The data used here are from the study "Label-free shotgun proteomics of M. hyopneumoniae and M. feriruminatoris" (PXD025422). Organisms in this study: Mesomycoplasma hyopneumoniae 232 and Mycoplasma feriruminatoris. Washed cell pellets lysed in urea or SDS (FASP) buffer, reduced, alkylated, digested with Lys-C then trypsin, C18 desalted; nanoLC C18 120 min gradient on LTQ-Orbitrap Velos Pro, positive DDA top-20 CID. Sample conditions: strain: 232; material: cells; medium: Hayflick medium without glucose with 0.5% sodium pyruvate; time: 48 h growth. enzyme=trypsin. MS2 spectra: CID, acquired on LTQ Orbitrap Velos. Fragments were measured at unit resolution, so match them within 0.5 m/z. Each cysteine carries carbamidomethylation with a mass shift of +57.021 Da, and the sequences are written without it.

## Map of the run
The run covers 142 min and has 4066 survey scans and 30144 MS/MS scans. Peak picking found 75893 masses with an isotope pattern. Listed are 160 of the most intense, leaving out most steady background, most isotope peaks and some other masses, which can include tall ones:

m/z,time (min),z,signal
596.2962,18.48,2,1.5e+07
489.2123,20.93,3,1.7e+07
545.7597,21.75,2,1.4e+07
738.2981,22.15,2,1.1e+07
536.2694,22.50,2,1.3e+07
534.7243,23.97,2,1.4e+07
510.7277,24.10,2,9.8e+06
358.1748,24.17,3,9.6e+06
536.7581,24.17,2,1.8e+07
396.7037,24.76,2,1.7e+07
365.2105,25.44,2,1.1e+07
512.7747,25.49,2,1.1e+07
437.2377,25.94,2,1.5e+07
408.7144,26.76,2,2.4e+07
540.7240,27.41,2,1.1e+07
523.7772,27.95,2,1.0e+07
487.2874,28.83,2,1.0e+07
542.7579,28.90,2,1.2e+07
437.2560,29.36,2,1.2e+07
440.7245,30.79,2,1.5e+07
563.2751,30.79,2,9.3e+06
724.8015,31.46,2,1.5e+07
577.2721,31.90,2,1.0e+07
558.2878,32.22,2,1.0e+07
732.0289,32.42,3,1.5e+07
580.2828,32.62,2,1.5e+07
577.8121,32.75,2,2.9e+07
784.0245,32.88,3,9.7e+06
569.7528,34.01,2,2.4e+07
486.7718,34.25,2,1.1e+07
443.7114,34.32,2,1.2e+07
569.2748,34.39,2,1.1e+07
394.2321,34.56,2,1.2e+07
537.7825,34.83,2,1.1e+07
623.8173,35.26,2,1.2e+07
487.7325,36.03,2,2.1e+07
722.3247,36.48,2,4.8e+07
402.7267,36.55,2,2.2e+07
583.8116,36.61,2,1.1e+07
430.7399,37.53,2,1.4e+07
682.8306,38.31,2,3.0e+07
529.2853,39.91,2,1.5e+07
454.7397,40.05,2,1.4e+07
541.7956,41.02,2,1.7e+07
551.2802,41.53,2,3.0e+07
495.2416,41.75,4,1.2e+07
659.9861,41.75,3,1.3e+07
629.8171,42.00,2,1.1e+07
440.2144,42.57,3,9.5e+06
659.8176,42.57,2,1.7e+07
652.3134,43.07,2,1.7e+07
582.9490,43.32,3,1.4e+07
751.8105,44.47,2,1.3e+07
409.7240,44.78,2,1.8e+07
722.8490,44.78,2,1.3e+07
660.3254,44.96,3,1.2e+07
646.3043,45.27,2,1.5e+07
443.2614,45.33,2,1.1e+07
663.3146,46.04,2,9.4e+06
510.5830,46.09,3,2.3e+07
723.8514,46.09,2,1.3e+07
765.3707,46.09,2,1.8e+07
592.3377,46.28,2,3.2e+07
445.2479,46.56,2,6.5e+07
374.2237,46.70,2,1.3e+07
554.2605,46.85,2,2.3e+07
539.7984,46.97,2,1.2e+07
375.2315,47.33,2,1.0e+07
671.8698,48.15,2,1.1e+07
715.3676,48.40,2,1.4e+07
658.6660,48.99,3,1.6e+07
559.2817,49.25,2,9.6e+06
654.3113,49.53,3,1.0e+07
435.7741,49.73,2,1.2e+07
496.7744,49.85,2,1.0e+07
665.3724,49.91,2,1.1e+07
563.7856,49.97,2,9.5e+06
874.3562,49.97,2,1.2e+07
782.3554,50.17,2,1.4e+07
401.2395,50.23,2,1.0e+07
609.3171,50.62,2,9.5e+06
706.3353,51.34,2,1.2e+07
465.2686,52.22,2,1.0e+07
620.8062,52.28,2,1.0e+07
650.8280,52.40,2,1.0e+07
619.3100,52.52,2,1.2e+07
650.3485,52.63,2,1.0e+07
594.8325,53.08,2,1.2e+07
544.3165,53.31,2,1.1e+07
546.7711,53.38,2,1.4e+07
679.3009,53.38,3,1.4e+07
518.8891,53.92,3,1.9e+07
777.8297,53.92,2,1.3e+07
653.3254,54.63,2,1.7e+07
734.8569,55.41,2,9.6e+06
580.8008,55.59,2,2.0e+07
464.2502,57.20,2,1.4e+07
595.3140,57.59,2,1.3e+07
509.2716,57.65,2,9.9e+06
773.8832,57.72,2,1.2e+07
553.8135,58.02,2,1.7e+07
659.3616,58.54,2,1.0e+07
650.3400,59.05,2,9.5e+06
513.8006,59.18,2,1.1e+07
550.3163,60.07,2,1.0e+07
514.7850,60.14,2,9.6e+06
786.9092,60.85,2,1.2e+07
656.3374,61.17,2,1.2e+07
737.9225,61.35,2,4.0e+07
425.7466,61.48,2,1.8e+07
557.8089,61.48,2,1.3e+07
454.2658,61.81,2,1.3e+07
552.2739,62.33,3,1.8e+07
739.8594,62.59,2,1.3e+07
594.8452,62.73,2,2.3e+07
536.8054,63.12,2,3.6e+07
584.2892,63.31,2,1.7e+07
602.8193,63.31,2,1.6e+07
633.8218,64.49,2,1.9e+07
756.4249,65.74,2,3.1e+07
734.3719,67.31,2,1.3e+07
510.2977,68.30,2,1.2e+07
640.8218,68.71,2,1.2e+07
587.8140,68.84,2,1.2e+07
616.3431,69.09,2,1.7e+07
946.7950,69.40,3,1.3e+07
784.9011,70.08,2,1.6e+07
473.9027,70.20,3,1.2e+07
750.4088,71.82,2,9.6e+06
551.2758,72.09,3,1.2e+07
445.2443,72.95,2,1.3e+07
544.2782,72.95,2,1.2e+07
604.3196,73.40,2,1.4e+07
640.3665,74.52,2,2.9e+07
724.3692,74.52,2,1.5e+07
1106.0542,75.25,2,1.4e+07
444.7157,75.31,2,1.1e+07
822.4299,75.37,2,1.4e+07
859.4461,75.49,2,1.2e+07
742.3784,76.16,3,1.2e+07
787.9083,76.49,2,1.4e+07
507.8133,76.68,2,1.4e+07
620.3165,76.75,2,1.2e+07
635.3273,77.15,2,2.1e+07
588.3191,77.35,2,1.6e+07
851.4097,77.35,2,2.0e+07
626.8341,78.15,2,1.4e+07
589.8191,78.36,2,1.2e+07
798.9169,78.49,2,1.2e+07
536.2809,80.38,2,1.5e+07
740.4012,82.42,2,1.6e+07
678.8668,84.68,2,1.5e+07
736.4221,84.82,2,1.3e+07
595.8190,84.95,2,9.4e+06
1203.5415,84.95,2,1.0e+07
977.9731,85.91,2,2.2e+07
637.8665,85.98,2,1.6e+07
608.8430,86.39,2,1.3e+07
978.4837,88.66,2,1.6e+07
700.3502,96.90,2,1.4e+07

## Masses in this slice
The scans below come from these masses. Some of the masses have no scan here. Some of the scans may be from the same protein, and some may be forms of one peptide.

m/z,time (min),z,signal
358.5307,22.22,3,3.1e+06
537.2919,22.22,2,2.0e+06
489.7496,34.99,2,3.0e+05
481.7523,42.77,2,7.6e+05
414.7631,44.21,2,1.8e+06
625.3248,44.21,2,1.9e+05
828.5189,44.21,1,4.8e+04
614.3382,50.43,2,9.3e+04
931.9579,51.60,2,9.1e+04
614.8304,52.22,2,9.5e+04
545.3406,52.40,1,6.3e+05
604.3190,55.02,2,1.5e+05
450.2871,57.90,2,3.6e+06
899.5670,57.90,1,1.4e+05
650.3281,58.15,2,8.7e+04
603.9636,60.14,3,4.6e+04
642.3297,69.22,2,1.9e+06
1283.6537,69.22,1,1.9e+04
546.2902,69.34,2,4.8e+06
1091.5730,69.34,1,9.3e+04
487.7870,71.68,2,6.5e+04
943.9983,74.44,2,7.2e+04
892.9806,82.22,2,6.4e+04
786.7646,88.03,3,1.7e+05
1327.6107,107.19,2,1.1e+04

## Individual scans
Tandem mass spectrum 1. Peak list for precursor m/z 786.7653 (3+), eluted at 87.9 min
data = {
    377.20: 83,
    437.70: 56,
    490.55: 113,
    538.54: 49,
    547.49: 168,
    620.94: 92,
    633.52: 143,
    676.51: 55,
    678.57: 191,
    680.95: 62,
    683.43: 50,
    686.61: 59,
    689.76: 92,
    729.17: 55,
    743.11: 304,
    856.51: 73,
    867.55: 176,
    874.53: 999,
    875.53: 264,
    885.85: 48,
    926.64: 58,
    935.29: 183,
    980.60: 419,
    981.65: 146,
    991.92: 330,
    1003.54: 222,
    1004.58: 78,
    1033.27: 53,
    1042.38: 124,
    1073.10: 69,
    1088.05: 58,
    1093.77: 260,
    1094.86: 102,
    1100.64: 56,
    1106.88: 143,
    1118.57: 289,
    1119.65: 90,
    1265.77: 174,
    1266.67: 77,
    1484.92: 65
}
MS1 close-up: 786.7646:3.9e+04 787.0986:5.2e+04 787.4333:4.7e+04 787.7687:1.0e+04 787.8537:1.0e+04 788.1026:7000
Potential peptides: {"ALSQKPEIIIFDEPTSVLTEK": "99%"}
Identified fragments: y3 at 377.20 | y8++ at 437.70 | b10-H2O++ at 538.54 | b10++ at 547.49 | b11++ at 620.94 | y11++ at 633.52 | y6 at 676.51 | b12++ at 678.57 | y12-H2O++ at 680.95 | y12++ at 689.76 | b13++ at 743.11 | y8-H2O at 856.51 | b8 or y15++ at 867.55 | y8 at 874.53 | y8 M+1 at 875.53 | b16++ at 885.85 | b17++ at 935.29 | b9 at 980.60 | b9 M+1 at 981.65 | b18++ at 991.92 | y9 at 1003.54 | y9 M+1 at 1004.58 | b19-H2O++ at 1033.27 | b19++ at 1042.38 | y19++ at 1088.05 | b10 at 1093.77 | b10 M+1 at 1094.86 | y10-H2O at 1100.64 | b20++ at 1106.88 | y10 at 1118.57 | y10 M+1 at 1119.65 | y11 at 1265.77 | y11 M+1 at 1266.67 | b13 at 1484.92

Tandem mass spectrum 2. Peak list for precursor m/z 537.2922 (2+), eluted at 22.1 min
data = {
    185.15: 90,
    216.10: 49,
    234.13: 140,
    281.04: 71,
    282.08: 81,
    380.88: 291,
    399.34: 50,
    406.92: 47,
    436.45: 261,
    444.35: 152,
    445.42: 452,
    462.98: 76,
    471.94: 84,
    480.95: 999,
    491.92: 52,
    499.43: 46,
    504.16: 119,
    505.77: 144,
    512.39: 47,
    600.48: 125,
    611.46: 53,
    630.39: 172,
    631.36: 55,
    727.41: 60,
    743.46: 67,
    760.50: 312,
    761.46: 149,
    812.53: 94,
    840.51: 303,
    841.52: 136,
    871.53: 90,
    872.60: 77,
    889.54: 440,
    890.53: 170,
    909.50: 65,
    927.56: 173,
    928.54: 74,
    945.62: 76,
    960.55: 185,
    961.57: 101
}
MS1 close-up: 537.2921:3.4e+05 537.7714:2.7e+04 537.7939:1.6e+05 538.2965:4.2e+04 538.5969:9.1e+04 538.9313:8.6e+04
Potential peptides: {"IAECRPISK": "99%"}
Identified fragments: b2 at 185.15 | y2 at 234.13 | y6++ at 380.88 | y7-H2O++ at 436.45 | y4 at 444.35 | y7++ at 445.42 | y8-H2O++ at 471.94 | y8++ at 480.95 | y5 at 600.48 | b5 at 630.39 | b5 M+1 at 631.36 | b6 at 727.41 | y6-NH3 at 743.46 | y6 at 760.50 | y6 M+1 at 761.46 | a7 at 812.53 | b7 at 840.51 | b7 M+1 at 841.52 | y7-H2O at 871.53 | y7 at 889.54 | y7 M+1 at 890.53 | b8-H2O at 909.50 | b8 at 927.56 | b8 M+1 at 928.54 | y8 at 960.55 | y8 M+1 at 961.57

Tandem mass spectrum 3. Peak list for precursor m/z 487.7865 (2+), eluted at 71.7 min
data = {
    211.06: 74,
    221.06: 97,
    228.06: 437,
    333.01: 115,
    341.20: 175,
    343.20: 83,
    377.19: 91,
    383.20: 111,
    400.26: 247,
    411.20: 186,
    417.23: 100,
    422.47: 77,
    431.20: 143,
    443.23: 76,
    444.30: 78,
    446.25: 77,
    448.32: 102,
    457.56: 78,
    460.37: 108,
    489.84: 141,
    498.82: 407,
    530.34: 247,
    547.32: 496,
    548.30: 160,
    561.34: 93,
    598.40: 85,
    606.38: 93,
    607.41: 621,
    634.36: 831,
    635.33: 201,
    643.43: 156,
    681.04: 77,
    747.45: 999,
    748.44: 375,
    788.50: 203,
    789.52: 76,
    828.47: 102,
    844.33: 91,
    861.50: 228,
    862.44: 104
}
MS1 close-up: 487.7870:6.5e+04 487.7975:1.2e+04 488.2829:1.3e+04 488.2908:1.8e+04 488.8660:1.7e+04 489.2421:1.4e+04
Potential peptides: {"INLSFGPVK": "99%"}
Identified fragments: b2-NH3 at 211.06 | b2 at 228.06 | b3 at 341.20 | y3 at 343.20 | y4-NH3 at 383.20 | y4 at 400.26 | b4-NH3 at 411.20 | y8-H2O++ at 422.47 | y8++ at 431.20 | y5-NH3 at 530.34 | y5 at 547.32 | y5 M+1 at 548.30 | y6 at 634.36 | y6 M+1 at 635.33 | y7 at 747.45 | y7 M+1 at 748.44 | b8 at 828.47 | y8 at 861.50 | y8 M+1 at 862.44

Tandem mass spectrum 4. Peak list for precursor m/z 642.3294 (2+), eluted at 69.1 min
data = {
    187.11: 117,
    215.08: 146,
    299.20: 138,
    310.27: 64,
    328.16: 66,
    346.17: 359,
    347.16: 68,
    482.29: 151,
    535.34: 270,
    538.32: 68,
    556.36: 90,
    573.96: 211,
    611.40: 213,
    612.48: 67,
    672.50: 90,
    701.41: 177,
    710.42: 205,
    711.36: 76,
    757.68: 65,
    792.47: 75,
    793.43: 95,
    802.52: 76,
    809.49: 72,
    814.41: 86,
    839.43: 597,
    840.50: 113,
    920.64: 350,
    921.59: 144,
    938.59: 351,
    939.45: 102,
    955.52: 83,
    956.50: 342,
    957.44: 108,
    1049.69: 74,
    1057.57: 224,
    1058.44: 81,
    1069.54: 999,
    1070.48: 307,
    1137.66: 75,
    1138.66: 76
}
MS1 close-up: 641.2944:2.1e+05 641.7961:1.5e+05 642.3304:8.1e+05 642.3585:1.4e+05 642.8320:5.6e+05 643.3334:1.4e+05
Potential peptides: {"TIMVEVETAYK": "99%"}
Identified fragments: a2 at 187.11 | b2 at 215.08 | y2 at 310.27 | b3-H2O at 328.16 | b3 at 346.17 | y4 at 482.29 | y9++ at 535.34 | b5-H2O at 556.36 | y5 at 611.40 | y5 M+1 at 612.48 | y6 at 710.42 | y6 M+1 at 711.36 | b7 at 802.52 | y7 at 839.43 | y7 M+1 at 840.50 | y8 at 938.59 | y8 M+1 at 939.45 | b9-H2O at 956.50 | b9-H2O M+1 at 957.44 | y9 at 1069.54 | y9 M+1 at 1070.48 | b10 at 1137.66

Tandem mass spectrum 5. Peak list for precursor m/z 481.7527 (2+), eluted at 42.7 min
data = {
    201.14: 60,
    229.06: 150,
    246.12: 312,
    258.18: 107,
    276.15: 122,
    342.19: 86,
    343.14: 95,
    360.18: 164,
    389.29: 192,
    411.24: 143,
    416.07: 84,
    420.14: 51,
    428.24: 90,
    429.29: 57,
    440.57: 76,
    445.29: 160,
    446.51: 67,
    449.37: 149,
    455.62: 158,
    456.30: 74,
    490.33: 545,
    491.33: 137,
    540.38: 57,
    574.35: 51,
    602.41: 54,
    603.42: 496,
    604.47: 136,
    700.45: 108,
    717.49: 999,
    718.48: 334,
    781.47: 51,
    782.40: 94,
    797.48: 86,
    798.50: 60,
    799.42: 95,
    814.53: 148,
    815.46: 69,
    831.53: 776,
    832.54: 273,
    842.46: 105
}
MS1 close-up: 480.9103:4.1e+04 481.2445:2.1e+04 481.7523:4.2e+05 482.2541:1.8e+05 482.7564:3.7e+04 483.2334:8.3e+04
Potential peptides: {"MNNLTLEK": "99%"}
Identified fragments: b2-NH3 at 229.06 | b2 at 246.12 | y2-H2O at 258.18 | y2 at 276.15 | b3-H2O at 342.19 | b3-NH3 at 343.14 | b3 at 360.18 | y3 at 389.29 | a4 at 445.29 | b4-NH3 at 456.30 | y4 at 490.33 | y4 M+1 at 491.33 | b5 at 574.35 | y5 at 603.42 | y5 M+1 at 604.47 | y6-NH3 at 700.45 | y6 at 717.49 | y6 M+1 at 718.48 | b7-NH3 at 799.42 | y7-NH3 at 814.53 | y7-NH3 M+1 at 815.46 | y7 at 831.53 | y7 M+1 at 832.54

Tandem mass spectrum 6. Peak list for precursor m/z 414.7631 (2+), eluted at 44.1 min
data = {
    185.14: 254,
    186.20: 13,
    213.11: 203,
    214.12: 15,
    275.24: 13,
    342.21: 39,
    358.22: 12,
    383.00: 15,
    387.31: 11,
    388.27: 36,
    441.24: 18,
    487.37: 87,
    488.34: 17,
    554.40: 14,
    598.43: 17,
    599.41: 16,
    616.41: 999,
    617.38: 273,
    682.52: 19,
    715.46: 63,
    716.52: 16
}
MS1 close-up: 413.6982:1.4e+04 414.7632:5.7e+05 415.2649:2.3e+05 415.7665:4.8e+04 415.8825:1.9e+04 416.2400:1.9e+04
Potential peptides: {"LVEVLQK": "99%"}
Identified fragments: a2 at 185.14 | b2 at 213.11 | y2 at 275.24 | b3 at 342.21 | y3 at 388.27 | y4 at 487.37 | y4 M+1 at 488.34 | b5 at 554.40 | y5 at 616.41 | y5 M+1 at 617.38 | y6 at 715.46 | y6 M+1 at 716.52

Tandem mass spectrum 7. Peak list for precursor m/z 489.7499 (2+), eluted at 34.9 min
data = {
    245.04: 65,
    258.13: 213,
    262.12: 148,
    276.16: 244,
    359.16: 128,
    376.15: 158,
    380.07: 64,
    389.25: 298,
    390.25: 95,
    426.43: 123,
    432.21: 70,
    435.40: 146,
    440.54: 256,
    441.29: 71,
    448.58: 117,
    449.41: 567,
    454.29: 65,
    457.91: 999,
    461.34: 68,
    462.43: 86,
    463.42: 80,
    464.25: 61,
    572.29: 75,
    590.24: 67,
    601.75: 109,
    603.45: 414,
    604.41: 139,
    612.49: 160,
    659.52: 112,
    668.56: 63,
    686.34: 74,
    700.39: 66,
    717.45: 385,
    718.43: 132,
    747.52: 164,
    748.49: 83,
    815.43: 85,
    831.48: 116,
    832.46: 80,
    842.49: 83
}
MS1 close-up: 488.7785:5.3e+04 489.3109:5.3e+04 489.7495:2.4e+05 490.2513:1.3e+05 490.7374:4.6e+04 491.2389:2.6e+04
Compared with scan 5, the neutral mass is about 15.99 Da heavier. The peaks in common include that scan's y2, y3, y5, y6 and y7. Moved by the same mass: scan 5's b2 to 262.12, b3 to 376.15, b5 to 590.24.
Potential peptides: {"M[Oxidation]NNLTLEK": "99%"}
Identified fragments: b2-NH3 at 245.04 | y2-H2O at 258.13 | b2 at 262.12 | y2 at 276.16 | b3-NH3 at 359.16 | b3 at 376.15 | y3 at 389.25 | y3 M+1 at 390.25 | a4 at 461.34 | b5-H2O at 572.29 | b5 at 590.24 | y5 at 603.45 | y5 M+1 at 604.41 | b6-NH3 at 686.34 | y6-NH3 at 700.39 | y6 at 717.45 | y6 M+1 at 718.43 | b7-NH3 at 815.43 | y7 at 831.48 | b7 at 832.46

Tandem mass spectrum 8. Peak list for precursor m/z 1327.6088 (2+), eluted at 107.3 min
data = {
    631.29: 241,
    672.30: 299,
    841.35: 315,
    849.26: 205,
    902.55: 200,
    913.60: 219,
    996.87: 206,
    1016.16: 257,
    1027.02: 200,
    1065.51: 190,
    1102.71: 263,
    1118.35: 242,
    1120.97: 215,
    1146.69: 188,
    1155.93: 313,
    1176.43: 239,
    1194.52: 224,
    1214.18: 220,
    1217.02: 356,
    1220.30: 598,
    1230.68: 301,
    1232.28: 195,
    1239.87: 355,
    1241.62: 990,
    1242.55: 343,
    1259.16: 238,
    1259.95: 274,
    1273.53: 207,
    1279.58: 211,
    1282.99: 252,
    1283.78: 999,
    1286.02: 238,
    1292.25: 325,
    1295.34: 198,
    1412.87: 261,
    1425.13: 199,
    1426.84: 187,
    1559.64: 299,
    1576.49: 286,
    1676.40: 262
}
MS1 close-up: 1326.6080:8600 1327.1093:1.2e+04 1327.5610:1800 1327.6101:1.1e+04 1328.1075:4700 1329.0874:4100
Potential peptides: none found

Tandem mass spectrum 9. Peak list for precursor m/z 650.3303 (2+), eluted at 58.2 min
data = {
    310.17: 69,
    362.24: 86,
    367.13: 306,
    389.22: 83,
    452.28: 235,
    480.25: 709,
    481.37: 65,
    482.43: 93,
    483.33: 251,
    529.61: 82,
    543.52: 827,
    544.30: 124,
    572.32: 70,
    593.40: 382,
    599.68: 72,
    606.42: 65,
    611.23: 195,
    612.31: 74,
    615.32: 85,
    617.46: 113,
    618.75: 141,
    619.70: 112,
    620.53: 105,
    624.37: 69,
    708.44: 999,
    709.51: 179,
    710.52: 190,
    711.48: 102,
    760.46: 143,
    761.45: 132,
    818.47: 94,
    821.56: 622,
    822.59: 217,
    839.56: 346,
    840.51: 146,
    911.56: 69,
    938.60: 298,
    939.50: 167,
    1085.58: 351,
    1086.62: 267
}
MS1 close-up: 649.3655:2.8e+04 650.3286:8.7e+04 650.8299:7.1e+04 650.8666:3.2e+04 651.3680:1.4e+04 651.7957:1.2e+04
Relative to scan 4, this peptide measures about 16.00 Da heavier. Recurring here: scan 4's y2, y4, y6, y7 and y8. Moved by the same mass, divided by the ion's charge: that scan's b3 to 362.24, b7 to 818.47, y9 to 1085.58, y9++ to 543.52.
Potential peptides: {"TIM[Oxidation]VEVETAYK": "99%"}
Identified fragments: y2 at 310.17 | b3 at 362.24 | y4 at 482.43 | y9++ at 543.52 | b5-H2O at 572.32 | y6 at 710.52 | y6 M+1 at 711.48 | b7 at 818.47 | y7 at 839.56 | y7 M+1 at 840.51 | y8 at 938.60 | y8 M+1 at 939.50 | y9 at 1085.58 | y9 M+1 at 1086.62

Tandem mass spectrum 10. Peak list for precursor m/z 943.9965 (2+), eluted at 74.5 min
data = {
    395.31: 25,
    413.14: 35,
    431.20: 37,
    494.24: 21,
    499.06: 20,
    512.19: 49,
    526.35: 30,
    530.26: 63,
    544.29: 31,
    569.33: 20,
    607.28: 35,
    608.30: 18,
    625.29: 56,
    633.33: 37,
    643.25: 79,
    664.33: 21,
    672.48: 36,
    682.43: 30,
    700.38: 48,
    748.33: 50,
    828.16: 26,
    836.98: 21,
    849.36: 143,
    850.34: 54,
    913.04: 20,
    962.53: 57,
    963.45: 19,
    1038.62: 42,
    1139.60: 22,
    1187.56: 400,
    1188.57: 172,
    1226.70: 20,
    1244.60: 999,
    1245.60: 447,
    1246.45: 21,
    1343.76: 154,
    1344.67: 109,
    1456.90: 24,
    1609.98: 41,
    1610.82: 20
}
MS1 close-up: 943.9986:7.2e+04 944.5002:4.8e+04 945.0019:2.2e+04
Potential peptides: {"ITSELVGPQITDQNIMK": "99%"}
Identified fragments: b4-H2O at 413.14 | b4 at 431.20 | b5-H2O at 526.35 | b5 at 544.29 | b6-H2O at 625.29 | y5 at 633.33 | b6 at 643.25 | b7-H2O at 682.43 | b7 at 700.38 | y6 at 748.33 | y15++ at 836.98 | y7 at 849.36 | y7 M+1 at 850.34 | y8 at 962.53 | y8 M+1 at 963.45 | b10 at 1038.62 | b11 at 1139.60 | y10 at 1187.56 | y10 M+1 at 1188.57 | y11 at 1244.60 | y11 M+1 at 1245.60 | y12 at 1343.76 | y12 M+1 at 1344.67 | y13 at 1456.90 | b15 at 1609.98 | b15 M+1 at 1610.82

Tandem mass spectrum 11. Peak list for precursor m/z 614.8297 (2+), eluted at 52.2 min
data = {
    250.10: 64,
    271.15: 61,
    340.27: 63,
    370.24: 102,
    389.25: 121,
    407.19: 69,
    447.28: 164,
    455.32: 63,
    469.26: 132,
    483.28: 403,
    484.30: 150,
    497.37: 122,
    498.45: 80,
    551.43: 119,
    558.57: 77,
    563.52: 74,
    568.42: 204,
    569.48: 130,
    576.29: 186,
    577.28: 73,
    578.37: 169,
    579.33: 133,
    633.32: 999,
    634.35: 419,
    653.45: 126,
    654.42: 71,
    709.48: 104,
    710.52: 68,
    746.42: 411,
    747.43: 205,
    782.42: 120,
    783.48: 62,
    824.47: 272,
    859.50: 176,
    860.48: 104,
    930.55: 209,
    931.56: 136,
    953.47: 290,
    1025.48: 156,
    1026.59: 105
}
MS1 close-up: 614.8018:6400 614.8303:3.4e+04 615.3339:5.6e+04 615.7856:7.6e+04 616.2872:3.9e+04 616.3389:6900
Potential peptides: {"GAAVALIGEN[Deamidated]GAGK": "85%"}
Identified fragments: a4 at 271.15 | b5 at 370.24 | y5 at 447.28 | a6 at 455.32 | b6 at 483.28 | b6 M+1 at 484.30 | a7 at 568.42 | y6 at 576.29 | y6 M+1 at 577.28 | b7-H2O at 578.37 | y7 at 633.32 | y7 M+1 at 634.35 | b8 at 653.45 | b8 M+1 at 654.42 | y8 at 746.42 | y8 M+1 at 747.43 | b9 at 782.42 | b9 M+1 at 783.48 | y9 at 859.50 | y9 M+1 at 860.48 | y10 at 930.55 | y10 M+1 at 931.56 | b12 at 1025.48 | b12 M+1 at 1026.59

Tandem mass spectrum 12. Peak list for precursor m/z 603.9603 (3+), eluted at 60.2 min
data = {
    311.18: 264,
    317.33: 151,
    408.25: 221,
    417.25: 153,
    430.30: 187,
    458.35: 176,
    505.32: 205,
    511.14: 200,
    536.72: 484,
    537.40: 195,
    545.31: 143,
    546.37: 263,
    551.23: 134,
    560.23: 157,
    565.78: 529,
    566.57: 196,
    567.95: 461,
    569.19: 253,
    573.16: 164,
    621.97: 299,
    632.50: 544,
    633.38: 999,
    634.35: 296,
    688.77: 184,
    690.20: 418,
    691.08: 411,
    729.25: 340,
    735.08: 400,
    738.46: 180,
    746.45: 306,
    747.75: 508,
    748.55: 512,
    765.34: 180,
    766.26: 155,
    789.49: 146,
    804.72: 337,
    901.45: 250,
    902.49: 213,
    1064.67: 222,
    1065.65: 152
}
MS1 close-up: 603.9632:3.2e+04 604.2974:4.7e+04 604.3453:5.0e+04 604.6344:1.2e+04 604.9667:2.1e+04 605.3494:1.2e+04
Potential peptides: {"DSLDHGIYYLSENRK": "90%"}
Identified fragments: y5++ at 317.33 | y3 at 417.25 | y8++ or y13+++ at 536.72 | y4 at 546.37 | y14+++ at 565.78 | y10++ at 621.97 | y5 at 633.38 | y5 M+1 at 634.35 | y11++ at 690.20 | b7 at 738.46 | y6 at 746.45 | y12++ at 747.75 | y13++ at 804.72 | b8 at 901.45

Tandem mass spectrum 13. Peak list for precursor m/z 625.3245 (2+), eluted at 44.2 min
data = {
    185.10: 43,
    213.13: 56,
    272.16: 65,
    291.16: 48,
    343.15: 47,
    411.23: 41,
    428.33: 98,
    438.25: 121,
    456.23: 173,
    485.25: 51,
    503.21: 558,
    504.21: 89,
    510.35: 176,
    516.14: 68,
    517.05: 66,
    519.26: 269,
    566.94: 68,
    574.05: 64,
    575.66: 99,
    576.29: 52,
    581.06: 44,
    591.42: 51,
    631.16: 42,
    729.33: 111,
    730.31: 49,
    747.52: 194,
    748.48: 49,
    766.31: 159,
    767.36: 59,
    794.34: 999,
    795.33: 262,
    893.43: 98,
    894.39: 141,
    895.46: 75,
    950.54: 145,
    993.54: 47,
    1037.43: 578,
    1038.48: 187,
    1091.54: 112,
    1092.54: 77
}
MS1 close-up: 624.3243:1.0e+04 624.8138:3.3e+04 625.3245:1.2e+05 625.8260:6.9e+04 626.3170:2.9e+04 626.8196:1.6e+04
Potential peptides: {"VLSGVYQPDSGK": "99%"}
Identified fragments: a2 at 185.10 | b2 at 213.13 | a3 at 272.16 | y3 at 291.16 | a5 at 428.33 | b5-H2O at 438.25 | b5 at 456.23 | y5-H2O at 485.25 | y5 at 503.21 | y5 M+1 at 504.21 | y10-H2O++ at 510.35 | y10++ at 519.26 | y11-H2O++ at 566.94 | y11++ at 575.66 | a6 at 591.42 | y6 at 631.16 | b7-H2O at 729.33 | b7 at 747.52 | b7 M+1 at 748.48 | y7 at 794.34 | y7 M+1 at 795.33 | y8 at 893.43 | y9 at 950.54 | y10 at 1037.43 | y10 M+1 at 1038.48

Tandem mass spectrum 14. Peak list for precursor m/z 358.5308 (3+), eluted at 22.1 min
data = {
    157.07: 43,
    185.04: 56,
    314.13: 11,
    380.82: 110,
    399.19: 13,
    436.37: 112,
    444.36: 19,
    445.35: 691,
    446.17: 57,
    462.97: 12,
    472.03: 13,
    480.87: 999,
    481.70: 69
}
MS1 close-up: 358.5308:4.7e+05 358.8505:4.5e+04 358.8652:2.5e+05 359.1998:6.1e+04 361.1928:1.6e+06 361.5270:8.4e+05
The same neutral mass as scan 2, at another charge and at about the same time. Shared peaks include scan 2's b2, y6++, y7++ and y8++.
Potential peptides: {"IAECRPISK": "99%"}
Identified fragments: a2 at 157.07 | b2 at 185.04 | y6++ at 380.82 | y7-H2O++ at 436.37 | y7++ at 445.35 | y8++ at 480.87

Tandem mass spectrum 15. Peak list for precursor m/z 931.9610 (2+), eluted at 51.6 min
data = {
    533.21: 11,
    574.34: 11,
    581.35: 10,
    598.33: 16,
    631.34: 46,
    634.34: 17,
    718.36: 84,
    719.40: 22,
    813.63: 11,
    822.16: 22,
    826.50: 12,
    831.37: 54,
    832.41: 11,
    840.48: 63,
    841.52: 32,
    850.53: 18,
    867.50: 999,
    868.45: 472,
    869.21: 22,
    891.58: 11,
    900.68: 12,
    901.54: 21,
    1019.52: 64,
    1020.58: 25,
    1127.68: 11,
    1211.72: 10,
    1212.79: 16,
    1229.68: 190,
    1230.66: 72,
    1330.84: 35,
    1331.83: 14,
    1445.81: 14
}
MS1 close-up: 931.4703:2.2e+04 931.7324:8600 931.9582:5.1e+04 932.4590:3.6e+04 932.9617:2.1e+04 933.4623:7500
Potential peptides: {"TTSQDTPLTSLSGGNQQK": "90%"}
Identified fragments: b5 at 533.21 | y5 at 574.34 | y6 at 631.34 | b6 at 634.34 | y7 at 718.36 | y7 M+1 at 719.40 | y16-H2O++ at 822.16 | y8 at 831.37 | y8 M+1 at 832.41 | y9-NH3 at 901.54 | y10 at 1019.52 | y10 M+1 at 1020.58 | y12 at 1229.68 | y12 M+1 at 1230.66 | y13 at 1330.84 | y13 M+1 at 1331.83

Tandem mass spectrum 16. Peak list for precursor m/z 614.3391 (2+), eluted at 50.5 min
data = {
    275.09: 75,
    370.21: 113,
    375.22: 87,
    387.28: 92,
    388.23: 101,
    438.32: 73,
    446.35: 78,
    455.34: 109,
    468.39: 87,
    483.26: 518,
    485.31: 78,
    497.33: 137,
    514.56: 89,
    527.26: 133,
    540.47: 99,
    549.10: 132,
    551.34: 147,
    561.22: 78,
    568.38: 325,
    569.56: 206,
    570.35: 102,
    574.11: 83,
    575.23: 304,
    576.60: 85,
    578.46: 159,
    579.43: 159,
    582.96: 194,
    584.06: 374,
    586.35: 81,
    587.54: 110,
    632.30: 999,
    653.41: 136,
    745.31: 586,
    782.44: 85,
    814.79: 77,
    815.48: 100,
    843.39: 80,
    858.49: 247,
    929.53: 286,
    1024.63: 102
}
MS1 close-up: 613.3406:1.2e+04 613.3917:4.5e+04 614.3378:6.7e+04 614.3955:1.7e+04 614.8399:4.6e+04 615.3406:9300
Compared with scan 11, the neutral mass is about 0.98 Da lighter. Shared peaks include scan 11's b5, b6, b8 and b9.
Potential peptides: {"GAAVALIGENGAGK": "99%"}
Identified fragments: y3 at 275.09 | b5 at 370.21 | y5 at 446.35 | a6 at 455.34 | b6 at 483.26 | a7 at 568.38 | y6 at 575.23 | b7-H2O at 578.46 | y7 at 632.30 | b8 at 653.41 | y8 at 745.31 | b9 at 782.44 | y9 at 858.49 | y10 at 929.53 | b12 at 1024.63

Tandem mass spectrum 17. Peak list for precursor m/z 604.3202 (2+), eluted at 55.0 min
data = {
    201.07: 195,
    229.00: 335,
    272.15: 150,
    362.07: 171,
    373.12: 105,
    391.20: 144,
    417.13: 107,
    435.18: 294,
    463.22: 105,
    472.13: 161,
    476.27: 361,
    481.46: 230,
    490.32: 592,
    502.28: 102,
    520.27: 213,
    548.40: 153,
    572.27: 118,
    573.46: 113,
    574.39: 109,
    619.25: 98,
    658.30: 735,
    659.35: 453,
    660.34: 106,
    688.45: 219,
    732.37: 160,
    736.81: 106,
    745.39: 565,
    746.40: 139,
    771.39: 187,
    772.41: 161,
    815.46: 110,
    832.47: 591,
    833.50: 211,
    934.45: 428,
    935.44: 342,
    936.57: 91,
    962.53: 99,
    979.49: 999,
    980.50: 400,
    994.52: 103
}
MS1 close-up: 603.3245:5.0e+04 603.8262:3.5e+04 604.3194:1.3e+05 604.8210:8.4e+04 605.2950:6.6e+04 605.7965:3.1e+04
Potential peptides: {"VEFSGVINSQK": "99%"}
Identified fragments: a2 at 201.07 | b2 at 229.00 | y3 at 362.07 | y7++ at 373.12 | a4 at 435.18 | b4 at 463.22 | y4 at 476.27 | y9++ at 490.32 | b5-H2O at 502.28 | b5 at 520.27 | y5-NH3 at 572.27 | b6 at 619.25 | y6 at 688.45 | b7 at 732.37 | y7 at 745.39 | y7 M+1 at 746.40 | y8 at 832.47 | y8 M+1 at 833.50 | y9 at 979.49 | y9 M+1 at 980.50

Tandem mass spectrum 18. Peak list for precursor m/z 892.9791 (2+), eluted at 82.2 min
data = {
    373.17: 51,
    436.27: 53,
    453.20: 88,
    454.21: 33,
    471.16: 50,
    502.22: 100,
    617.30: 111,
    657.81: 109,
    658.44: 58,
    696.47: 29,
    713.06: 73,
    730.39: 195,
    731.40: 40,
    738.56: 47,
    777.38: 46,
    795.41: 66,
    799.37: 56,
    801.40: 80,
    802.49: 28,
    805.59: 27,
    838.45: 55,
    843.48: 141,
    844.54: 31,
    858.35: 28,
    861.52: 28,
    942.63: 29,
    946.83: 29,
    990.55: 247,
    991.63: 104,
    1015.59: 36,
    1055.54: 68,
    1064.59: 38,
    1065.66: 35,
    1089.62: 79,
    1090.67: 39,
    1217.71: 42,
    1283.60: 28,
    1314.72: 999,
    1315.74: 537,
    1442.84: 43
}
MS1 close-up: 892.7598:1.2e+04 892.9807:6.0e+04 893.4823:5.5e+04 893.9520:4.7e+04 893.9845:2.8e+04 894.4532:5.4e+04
Potential peptides: {"GLATQPQVFILDEPTR": "99%"}
Identified fragments: y3 at 373.17 | b5-H2O at 453.20 | b5 at 471.16 | y4 at 502.22 | y5 at 617.30 | y11++ at 657.81 | b7 at 696.47 | y6 at 730.39 | y6 M+1 at 731.40 | b8-H2O at 777.38 | b8 at 795.41 | y7 at 843.48 | y7 M+1 at 844.54 | b9 at 942.63 | y8 at 990.55 | y8 M+1 at 991.63 | b10 at 1055.54 | y9 at 1089.62 | y9 M+1 at 1090.67 | y10 at 1217.71 | b12 at 1283.60 | y11 at 1314.72 | y11 M+1 at 1315.74 | y12 at 1442.84

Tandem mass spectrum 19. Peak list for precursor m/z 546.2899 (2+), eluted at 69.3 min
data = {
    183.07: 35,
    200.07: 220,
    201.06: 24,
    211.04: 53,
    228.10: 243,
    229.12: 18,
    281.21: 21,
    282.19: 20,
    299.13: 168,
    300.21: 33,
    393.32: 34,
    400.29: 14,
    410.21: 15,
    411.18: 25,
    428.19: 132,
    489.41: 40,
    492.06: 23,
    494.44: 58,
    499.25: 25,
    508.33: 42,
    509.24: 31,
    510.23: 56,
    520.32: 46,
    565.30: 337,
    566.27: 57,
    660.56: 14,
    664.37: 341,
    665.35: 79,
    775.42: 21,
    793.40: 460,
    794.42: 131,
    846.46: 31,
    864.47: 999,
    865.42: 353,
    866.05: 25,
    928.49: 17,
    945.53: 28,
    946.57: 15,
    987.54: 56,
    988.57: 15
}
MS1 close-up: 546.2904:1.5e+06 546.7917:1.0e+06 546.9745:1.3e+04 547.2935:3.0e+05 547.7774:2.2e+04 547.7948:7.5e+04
Potential peptides: {"NLAEVGDFVK": "99%"}
Identified fragments: a2 at 200.07 | b2-NH3 at 211.04 | b2 at 228.10 | b3-H2O at 281.21 | b3 at 299.13 | y3 at 393.32 | b4-H2O at 410.21 | b4-NH3 at 411.18 | b4 at 428.19 | y9++ at 489.41 | a5 at 499.25 | y4 at 508.33 | b5-NH3 at 510.23 | y5 at 565.30 | y6 at 664.37 | y6 M+1 at 665.35 | y7-H2O at 775.42 | y7 at 793.40 | y7 M+1 at 794.42 | y8 at 864.47 | y8 M+1 at 865.42 | b9-NH3 at 928.49 | b9 at 945.53 | b9 M+1 at 946.57

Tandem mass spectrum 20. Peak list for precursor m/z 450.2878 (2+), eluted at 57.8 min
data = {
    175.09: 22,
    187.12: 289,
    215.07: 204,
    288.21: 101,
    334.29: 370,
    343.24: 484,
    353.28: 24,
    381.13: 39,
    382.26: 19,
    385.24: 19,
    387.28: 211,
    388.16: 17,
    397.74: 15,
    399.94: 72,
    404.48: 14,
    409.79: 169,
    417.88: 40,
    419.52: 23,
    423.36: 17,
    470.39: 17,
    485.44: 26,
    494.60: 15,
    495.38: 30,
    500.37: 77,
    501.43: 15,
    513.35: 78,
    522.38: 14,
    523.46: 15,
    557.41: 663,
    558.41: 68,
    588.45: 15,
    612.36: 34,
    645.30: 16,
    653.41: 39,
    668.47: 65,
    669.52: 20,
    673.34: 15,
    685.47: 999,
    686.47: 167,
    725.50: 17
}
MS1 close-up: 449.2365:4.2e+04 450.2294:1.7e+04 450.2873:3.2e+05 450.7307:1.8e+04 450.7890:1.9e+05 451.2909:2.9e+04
Potential peptides: {"TLQGIVIR": "99%"}
Identified fragments: y1 at 175.09 | a2 at 187.12 | b2 at 215.07 | y2 at 288.21 | b3 at 343.24 | y3 at 387.28 | y3 M+1 at 388.16 | y7++ at 399.94 | b5-H2O at 495.38 | y4 at 500.37 | y4 M+1 at 501.43 | b5 at 513.35 | y5 at 557.41 | y5 M+1 at 558.41 | b6 at 612.36 | y6-NH3 at 668.47 | y6-NH3 M+1 at 669.52 | y6 at 685.47 | y6 M+1 at 686.47 | b7 at 725.50

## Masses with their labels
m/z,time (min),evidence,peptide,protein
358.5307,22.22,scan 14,IAECRPISK,rpsQ
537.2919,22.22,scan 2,IAECRPISK,rpsQ
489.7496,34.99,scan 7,M[Oxidation]NNLTLEK,rpsQ
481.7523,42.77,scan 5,MNNLTLEK,rpsQ
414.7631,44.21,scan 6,LVEVLQK,rpsQ
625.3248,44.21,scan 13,VLSGVYQPDSGK,rbsA
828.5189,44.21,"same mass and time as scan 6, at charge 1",LVEVLQK,rpsQ
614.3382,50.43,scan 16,GAAVALIGENGAGK,rbsA
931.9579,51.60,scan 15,TTSQDTPLTSLSGGNQQK,rbsA
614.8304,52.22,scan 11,GAAVALIGEN[Deamidated]GAGK,rbsA
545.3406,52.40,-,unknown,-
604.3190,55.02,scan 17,VEFSGVINSQK,rbsA
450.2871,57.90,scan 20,TLQGIVIR,rpsQ
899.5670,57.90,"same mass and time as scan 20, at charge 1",TLQGIVIR,rpsQ
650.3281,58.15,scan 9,TIM[Oxidation]VEVETAYK,rpsQ
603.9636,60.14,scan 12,DSLDHGIYYLSENRK,rbsA
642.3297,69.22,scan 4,TIMVEVETAYK,rpsQ
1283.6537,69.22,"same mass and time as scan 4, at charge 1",TIMVEVETAYK,rpsQ
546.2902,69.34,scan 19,NLAEVGDFVK,rpsQ
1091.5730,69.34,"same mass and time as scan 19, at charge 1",NLAEVGDFVK,rpsQ
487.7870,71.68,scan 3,INLSFGPVK,rbsA
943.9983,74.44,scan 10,ITSELVGPQITDQNIMK,rbsA
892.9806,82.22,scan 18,GLATQPQVFILDEPTR,rbsA
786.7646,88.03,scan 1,ALSQKPEIIIFDEPTSVLTEK,rbsA
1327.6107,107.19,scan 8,unknown,-

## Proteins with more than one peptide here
- Scans 1, 3, 10, 11, 12, 13, 15, 16, 17 and 18: 9 peptides of Ribose import ATP-binding protein RbsA (rbsA, A0A223M9Z6, Mesomycoplasma hyopneumoniae). These scans cover residues 16-24, 36-49, 55-66, 79-89, 166-186, 336-350, 401-418, 424-439 and 488-504 of its 509 residues.
- Scans 2, 4, 5, 6, 7, 9, 14, 19 and 20: 6 peptides of Small ribosomal subunit protein uS17 (rpsQ, Q601K5, Mesomycoplasma hyopneumoniae). These scans cover residues 4-11, 21-28, 33-43, 64-82 and 88-94 of its 98 residues.